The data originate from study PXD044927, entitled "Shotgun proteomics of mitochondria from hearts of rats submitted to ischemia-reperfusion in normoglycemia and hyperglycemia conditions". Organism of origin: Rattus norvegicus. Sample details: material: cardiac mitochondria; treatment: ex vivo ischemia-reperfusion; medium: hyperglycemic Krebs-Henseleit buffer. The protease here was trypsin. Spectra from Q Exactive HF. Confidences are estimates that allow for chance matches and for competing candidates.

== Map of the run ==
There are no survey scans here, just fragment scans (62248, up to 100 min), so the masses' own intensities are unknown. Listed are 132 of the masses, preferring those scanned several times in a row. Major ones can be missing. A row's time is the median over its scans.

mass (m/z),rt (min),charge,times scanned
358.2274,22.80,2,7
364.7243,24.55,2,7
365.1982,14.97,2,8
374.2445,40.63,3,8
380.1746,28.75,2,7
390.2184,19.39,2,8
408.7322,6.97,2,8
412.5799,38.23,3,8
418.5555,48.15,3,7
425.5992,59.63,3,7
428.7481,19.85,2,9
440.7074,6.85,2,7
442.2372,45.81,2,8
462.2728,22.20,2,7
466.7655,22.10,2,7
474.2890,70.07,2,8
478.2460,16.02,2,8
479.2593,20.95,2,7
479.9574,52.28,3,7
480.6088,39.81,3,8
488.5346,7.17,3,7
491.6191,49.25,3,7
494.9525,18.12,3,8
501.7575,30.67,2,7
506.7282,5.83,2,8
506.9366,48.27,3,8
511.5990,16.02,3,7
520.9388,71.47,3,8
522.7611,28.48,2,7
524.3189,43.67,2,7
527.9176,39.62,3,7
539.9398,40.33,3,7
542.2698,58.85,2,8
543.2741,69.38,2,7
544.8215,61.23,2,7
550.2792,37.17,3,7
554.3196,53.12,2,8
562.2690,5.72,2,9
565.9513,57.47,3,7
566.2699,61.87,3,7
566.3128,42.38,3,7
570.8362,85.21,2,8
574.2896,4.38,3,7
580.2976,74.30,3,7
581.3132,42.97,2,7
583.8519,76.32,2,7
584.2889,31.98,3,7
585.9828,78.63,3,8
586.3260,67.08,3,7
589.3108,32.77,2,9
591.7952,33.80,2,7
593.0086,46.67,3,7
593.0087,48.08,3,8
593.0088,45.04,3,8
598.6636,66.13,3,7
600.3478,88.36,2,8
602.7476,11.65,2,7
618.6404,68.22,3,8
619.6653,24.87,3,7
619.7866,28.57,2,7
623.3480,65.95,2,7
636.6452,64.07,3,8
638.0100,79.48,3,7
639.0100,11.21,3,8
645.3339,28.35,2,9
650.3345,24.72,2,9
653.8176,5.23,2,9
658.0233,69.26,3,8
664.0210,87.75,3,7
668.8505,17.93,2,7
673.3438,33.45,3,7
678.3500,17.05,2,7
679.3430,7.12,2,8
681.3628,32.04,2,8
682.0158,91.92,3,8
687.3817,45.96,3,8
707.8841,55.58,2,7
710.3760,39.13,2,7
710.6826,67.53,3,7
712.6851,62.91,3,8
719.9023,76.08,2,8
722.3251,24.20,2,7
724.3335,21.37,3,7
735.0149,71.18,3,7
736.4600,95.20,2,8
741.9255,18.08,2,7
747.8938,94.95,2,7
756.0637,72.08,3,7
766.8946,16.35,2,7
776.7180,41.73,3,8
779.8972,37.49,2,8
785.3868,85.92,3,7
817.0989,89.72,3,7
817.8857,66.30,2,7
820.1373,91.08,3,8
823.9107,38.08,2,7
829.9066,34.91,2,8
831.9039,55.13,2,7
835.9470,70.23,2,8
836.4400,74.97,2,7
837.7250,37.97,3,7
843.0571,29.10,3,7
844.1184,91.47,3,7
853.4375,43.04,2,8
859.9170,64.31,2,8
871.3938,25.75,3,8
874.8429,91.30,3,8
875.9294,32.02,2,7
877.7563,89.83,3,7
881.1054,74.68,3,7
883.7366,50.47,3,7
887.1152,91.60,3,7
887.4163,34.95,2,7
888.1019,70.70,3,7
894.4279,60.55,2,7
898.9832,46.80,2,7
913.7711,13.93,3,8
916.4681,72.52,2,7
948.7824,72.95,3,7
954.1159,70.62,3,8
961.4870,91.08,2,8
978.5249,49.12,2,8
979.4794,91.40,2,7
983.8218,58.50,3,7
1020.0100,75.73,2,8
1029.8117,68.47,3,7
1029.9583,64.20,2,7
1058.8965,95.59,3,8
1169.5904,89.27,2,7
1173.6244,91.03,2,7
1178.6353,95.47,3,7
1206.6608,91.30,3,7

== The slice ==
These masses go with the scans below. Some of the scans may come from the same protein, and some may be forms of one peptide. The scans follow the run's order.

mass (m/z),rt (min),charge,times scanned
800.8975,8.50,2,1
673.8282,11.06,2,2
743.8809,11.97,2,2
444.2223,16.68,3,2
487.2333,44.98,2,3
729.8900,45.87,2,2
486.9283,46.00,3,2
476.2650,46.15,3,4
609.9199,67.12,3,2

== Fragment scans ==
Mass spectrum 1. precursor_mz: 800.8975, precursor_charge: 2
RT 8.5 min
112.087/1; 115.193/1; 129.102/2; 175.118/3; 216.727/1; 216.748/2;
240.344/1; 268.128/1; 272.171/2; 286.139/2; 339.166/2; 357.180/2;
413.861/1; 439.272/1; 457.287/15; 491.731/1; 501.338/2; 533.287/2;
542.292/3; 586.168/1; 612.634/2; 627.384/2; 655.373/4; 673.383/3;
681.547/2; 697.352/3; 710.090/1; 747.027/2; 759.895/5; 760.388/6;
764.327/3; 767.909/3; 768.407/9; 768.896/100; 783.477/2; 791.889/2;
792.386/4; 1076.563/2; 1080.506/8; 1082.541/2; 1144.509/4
Ranked matches:
  (+42.01)-AATASPGAGRM(+15.99)DGKPR (90%)
Peak assignments: 768.896: precursor-CH4SO²⁺, 457.287: y4, 1080.506: b12-CH4SO, 1144.509: b12, 792.386: precursor-NH3²⁺, 175.118: y1, 339.166: b4-H2O, 791.889: precursor-H2O²⁺, 286.139: b3, 272.171: y2, 357.180: b4, 268.128: b3-H2O, 112.087: imm R-NH3

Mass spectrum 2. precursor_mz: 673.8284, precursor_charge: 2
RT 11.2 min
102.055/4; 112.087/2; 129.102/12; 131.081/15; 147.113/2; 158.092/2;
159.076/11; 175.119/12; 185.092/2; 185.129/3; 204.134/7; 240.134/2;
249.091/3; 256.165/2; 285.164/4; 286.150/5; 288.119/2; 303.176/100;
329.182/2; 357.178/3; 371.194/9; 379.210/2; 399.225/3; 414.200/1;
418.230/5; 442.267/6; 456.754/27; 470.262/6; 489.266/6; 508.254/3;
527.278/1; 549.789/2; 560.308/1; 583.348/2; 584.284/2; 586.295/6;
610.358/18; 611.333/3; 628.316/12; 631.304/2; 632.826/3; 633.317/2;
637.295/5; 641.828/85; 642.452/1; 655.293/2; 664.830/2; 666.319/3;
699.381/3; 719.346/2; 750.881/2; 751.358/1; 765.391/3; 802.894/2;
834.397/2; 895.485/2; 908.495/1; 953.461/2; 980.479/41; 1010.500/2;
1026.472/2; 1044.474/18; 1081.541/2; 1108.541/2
Ranked matches:
  M(+15.99)TADGRLPADQR (99%)
Peak assignments: 303.176: y2, 641.828: precursor-CH4SO²⁺, 980.479: b10-CH4SO, 456.754: y8²⁺, 1044.474: b10, 175.119: y1, 586.295: y5, 286.150: y2-NH3, 699.381: y6, 249.091: b2, 1010.500: y9-NH3, 112.087: imm R-NH3, 1026.472: b10-H2O, 158.092: y1-NH3, 664.830: precursor-H2O²⁺, 895.485: y8-NH3, 288.119: int. TAD, 185.092: b2-CH4SO, 549.789: y10²⁺, 1081.541: y10-NH3, 1108.541: b11-CH4SO

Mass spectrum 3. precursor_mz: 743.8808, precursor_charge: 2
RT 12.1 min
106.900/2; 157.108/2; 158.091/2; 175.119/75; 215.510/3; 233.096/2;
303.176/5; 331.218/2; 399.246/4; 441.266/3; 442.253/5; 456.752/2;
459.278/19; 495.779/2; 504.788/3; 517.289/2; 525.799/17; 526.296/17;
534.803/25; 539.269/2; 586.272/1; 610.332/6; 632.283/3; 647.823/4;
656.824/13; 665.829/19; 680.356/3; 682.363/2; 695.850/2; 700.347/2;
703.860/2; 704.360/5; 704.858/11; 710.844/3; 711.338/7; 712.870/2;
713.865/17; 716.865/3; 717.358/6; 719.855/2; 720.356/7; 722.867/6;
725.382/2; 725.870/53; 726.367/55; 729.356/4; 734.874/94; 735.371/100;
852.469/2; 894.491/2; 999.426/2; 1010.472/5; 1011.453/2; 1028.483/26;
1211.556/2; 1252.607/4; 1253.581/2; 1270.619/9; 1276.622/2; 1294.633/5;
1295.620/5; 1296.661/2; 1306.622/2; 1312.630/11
Ranked matches:
  MTADGRLPADQRR (90%)
  MTADRGLPADQRR (5%)
Peak assignments for the first candidate: 735.371: precursor-NH3²⁺, 734.874: precursor-H2O²⁺, 175.119: y1, 1028.483: b10, 534.803: y9²⁺, 459.278: y3, 526.296: y9-NH3²⁺, 525.799: y9-H2O²⁺, 656.824: b12²⁺, 1312.630: b12, 1295.620: b12-NH3, 1010.472: b10-H2O, 442.253: y3-NH3, 1294.633: b12-H2O, 647.823: b12-H2O²⁺, 632.283: b6, 441.266: y3-H2O, 157.108: y1-H2O, 1011.453: b10-NH3, 158.091: y1-NH3, 233.096: b2, 331.218: y2

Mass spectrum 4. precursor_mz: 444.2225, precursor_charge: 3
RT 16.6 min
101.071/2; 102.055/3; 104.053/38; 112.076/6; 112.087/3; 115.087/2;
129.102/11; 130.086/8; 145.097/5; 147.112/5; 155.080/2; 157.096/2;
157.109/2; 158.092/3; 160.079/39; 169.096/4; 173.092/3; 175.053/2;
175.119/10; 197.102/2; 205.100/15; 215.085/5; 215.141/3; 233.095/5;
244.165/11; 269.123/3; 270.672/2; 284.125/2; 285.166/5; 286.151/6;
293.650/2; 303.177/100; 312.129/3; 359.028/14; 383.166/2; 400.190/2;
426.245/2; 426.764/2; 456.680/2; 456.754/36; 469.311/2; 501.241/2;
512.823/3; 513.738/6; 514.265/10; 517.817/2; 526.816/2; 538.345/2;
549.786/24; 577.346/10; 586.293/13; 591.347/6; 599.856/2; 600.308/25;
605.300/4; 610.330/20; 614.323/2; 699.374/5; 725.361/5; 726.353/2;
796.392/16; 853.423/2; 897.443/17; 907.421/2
Compared with scan 2, the neutral mass is about 16.00 Da lighter. Shared peaks include that scan's y1, y2, y5, y6, y8²⁺ and y10²⁺. Moved by the same mass: scan 2's b2 to 233.095.
Ranked matches:
  MTADGRLPADQR (99%)
Peak assignments: 303.177: y2, 104.053: imm M, 456.754: y8²⁺, 600.308: y11²⁺, 549.786: y10²⁺, 205.100: a2, 586.293: y5, 175.119: y1, 514.265: y9²⁺, 286.151: y2-NH3, 215.085: b2-H2O, 145.097: int. TA-CO, 699.374: y6, 285.166: y2-H2O, 233.095: b2, 169.096: int. PA, 112.087: imm R-NH3, 158.092: y1-NH3, 173.092: int. TA, 400.190: y3-H2O, 155.080: int. TA-H2O, 284.125: int. PAD, 157.109: y1-H2O, 101.071: imm Q, 293.650: y5²⁺

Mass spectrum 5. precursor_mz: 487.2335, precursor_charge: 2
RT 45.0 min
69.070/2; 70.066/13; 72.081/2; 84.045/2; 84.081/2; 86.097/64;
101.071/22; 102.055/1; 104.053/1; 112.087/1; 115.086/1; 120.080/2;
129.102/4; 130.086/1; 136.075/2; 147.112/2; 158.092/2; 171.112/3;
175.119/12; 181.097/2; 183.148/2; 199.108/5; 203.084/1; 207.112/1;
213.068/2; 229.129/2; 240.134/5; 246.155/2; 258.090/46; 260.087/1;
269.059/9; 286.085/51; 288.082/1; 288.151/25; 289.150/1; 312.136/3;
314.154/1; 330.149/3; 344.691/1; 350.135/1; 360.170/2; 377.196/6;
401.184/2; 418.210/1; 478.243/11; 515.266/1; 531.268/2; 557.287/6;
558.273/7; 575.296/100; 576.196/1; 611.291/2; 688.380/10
Ranked matches:
  GC(+125.05)IPTMAR (99%)
Peak assignments: 575.296: y5, 86.097: imm L/I, 286.085: b2, 258.090: a2, 288.151: y5²⁺, 70.066: imm P, 175.119: y1, 478.243: y4, 688.380: y6, 558.273: y5-NH3, 377.196: y3, 557.287: y5-H2O, 199.108: int. PT, 171.112: int. PT-CO, 330.149: int. PTM, 312.136: int. PTM-H2O, 229.129: y2-NH3, 246.155: y2, 401.184: int. PTMA, 360.170: y3-NH3, 181.097: int. PT-H2O, 158.092: y1-NH3, 203.084: int. MA, 112.087: imm R-NH3, 104.053: imm M, 344.691: y6²⁺

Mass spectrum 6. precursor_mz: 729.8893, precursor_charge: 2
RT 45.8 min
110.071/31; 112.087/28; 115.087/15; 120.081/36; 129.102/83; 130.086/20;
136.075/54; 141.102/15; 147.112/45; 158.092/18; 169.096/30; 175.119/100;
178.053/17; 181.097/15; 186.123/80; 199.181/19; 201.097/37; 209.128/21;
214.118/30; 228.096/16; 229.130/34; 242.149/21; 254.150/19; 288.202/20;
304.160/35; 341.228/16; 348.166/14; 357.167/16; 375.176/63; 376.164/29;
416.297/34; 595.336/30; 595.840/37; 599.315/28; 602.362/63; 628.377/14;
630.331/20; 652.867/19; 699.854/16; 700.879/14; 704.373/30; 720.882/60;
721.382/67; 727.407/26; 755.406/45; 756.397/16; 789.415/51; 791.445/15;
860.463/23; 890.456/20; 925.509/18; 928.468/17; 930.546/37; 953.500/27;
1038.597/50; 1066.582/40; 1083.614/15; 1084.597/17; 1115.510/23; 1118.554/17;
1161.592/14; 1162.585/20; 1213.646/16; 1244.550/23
Ranked matches:
  IAREEGVPTLW(+31.99)R (90%)
Peak assignments: 175.119: y1, 721.382: precursor-NH3²⁺, 375.176: y2-H2O, 720.882: precursor-H2O²⁺, 1038.597: a10, 755.406: b7, 1066.582: b10, 704.373: y5, 376.164: y2-NH3, 599.315: b5, 112.087: imm R-NH3, 953.500: b9, 727.407: a7, 860.463: y7, 254.150: int. GVP, 925.509: a9, 158.092: y1-NH3, 1118.554: y9, 341.228: b3

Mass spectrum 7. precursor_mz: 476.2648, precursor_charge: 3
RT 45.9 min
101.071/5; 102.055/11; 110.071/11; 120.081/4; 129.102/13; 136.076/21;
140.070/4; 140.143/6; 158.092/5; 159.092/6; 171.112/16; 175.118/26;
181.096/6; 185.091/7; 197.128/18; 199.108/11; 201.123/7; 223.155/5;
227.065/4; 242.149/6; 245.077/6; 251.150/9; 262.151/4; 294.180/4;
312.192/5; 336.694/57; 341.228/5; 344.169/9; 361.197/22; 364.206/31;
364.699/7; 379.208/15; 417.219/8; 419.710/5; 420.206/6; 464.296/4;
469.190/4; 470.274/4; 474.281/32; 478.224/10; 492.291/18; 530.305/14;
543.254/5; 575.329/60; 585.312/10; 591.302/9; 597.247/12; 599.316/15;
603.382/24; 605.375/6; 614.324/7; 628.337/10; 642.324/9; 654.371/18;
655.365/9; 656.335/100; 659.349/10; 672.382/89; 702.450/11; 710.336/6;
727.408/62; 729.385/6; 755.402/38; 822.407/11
Against scan 6, the neutral mass is about 31.99 Da lighter. Shared peaks include that scan's b3, b5, b7 and y1. Moved by the same mass: scan 6's y5 to 672.382.
Ranked matches:
  IAREEGVPTLWR (99%)
Peak assignments: 656.335: b6, 672.382: y5, 727.408: a7, 575.329: y4, 336.694: y5²⁺, 755.402: b7, 474.281: y3, 175.118: y1, 361.197: y2, 197.128: int. VP, 654.371: y5-H2O, 171.112: int. PT-CO, 599.316: b5, 102.055: imm E, 199.108: int. PT, 628.337: a6, 344.169: y2-NH3, 181.096: int. PT-H2O, 159.092: imm W, 312.192: int. PTL, 158.092: y1-NH3, 341.228: b3, 470.274: b4, 294.180: int. PTL-H2O
Probable co-eluting peptide: HLQIIYEINQR, 3+, precursor 476.26. Ions: 251.150: b2, 379.208: b3, 417.219: y3, 492.291: b4, 530.305: y4, 605.375: b5, 659.349: y5, 822.407: y6

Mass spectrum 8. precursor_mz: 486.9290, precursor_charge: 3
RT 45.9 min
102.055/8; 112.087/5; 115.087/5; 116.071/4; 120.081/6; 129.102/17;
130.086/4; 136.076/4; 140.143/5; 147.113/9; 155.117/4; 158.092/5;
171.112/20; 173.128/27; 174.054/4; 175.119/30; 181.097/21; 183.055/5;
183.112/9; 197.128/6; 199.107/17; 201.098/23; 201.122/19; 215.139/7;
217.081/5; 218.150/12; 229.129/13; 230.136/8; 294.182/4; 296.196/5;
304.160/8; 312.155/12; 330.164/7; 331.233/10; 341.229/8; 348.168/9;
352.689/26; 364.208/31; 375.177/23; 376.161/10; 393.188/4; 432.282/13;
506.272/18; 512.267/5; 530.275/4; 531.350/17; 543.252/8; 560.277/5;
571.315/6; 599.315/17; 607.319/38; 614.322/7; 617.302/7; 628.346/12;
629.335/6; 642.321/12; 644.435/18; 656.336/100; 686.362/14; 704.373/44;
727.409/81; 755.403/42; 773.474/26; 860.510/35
The same neutral mass as scan 6, in a different charge state and at about the same time. Shared peaks include scan 6's b3, b5, b7, y1 and y5.
Ranked matches:
  IAREEGVPTLW(+31.99)R (90%)
Peak assignments: 656.336: b6, 727.409: a7, 704.373: y5, 755.403: b7, 607.319: y4, 175.119: y1, 352.689: y5²⁺, 375.177: y2-H2O, 506.272: y3, 599.315: b5, 686.362: y5-H2O, 628.346: a6, 376.161: y2-NH3, 102.055: imm E, 304.160: y4²⁺, 341.229: b3, 158.092: y1-NH3, 112.087: imm R-NH3, 393.188: y2

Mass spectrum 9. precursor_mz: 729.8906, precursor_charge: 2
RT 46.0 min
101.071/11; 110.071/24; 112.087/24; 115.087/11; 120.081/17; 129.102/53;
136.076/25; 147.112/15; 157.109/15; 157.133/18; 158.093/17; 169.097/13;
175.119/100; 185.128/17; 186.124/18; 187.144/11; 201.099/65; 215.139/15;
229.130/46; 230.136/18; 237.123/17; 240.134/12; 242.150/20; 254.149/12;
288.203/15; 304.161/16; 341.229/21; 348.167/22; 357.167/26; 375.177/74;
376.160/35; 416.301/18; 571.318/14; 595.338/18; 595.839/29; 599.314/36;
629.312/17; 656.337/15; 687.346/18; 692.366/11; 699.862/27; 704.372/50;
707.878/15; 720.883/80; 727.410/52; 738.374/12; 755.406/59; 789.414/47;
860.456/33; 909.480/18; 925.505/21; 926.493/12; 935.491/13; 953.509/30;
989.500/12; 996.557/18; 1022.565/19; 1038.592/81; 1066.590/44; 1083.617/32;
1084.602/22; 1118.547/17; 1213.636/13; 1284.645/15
The same neutral mass as scan 8, in a different charge state and at about the same time. Recurring here: scan 8's b3, b5, b6, b7, y1 and y5.
Ranked matches:
  IAREEGVPTLW(+31.99)R (90%)
Peak assignments: 175.119: y1, 1038.592: a10, 720.883: precursor-H2O²⁺, 375.177: y2-H2O, 755.406: b7, 727.410: a7, 704.372: y5, 1066.590: b10, 599.314: b5, 376.160: y2-NH3, 860.456: y7, 953.509: b9, 112.087: imm R-NH3, 341.229: b3, 925.505: a9, 687.346: y5-NH3, 157.133: a2, 629.312: y10-NH3²⁺, 158.093: y1-NH3, 185.128: b2, 1118.547: y9, 157.109: y1-H2O, 1284.645: b11, 656.337: b6, 571.318: a5, 935.491: b9-H2O, 738.374: b7-NH3, 254.149: int. GVP, 989.500: y8

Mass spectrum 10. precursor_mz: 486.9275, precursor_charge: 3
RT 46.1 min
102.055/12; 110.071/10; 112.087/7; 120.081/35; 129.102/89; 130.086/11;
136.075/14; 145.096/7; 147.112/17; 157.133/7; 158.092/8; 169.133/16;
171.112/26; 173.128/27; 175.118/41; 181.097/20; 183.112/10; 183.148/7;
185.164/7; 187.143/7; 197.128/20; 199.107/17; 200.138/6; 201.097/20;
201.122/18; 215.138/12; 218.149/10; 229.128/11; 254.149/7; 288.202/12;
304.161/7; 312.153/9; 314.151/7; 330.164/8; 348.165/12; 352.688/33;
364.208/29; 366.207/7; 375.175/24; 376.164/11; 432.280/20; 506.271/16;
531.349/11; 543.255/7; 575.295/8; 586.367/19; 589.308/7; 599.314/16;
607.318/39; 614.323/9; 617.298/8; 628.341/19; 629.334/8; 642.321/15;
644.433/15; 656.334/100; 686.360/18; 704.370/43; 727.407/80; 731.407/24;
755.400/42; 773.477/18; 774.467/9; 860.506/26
The same neutral mass as scan 6, in a different charge state and at about the same time. The peaks in common include that scan's b5, b7, y1 and y5.
Ranked matches:
  IAREEGVPTLW(+31.99)R (90%)
Peak assignments: 656.334: b6, 727.407: a7, 704.370: y5, 755.400: b7, 175.118: y1, 607.318: y4, 352.688: y5²⁺, 375.175: y2-H2O, 628.341: a6, 686.360: y5-H2O, 599.314: b5, 506.271: y3, 102.055: imm E, 376.164: y2-NH3, 158.092: y1-NH3, 157.133: a2, 254.149: int. GVP, 589.308: y4-H2O, 112.087: imm R-NH3, 304.161: y4²⁺

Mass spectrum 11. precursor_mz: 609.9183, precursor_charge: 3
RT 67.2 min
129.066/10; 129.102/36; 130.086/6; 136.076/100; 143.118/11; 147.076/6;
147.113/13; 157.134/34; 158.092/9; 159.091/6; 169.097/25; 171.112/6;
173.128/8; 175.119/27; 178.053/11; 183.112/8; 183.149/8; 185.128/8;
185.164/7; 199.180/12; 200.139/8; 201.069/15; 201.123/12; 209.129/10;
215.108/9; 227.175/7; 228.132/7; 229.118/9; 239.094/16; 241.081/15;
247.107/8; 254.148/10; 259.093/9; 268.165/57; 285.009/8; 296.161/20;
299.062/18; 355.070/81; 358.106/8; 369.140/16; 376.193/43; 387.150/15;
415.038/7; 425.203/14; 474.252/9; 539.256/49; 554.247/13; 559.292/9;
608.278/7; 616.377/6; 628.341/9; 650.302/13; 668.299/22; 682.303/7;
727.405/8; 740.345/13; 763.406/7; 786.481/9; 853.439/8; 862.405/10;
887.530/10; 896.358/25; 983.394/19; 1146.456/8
Ranked matches: no confident match

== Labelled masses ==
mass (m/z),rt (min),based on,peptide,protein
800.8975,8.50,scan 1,(+42.01)-AATASPGAGRM(+15.99)DGKPR,Slc25a11
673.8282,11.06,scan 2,M(+15.99)TADGRLPADQR,Slc25a11
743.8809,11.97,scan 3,MTADGRLPADQRR,Slc25a11
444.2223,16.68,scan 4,MTADGRLPADQR,Slc25a11
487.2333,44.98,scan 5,GC(+125.05)IPTMAR,Slc25a11
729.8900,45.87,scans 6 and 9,IAREEGVPTLW(+31.99)R,Slc25a11
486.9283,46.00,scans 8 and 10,IAREEGVPTLW(+31.99)R,Slc25a11
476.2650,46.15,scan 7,IAREEGVPTLWR,Slc25a11
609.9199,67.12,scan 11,unlabelled,-

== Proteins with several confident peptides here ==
- Scans 1, 2, 3, 4, 5, 6, 7, 8, 9 and 10: 5 peptides of Mitochondrial 2-oxoglutarate/malate carrier protein (Slc25a11, P97700). These scans cover residues 2-17, 147-159 and 171-190 of its 314 residues.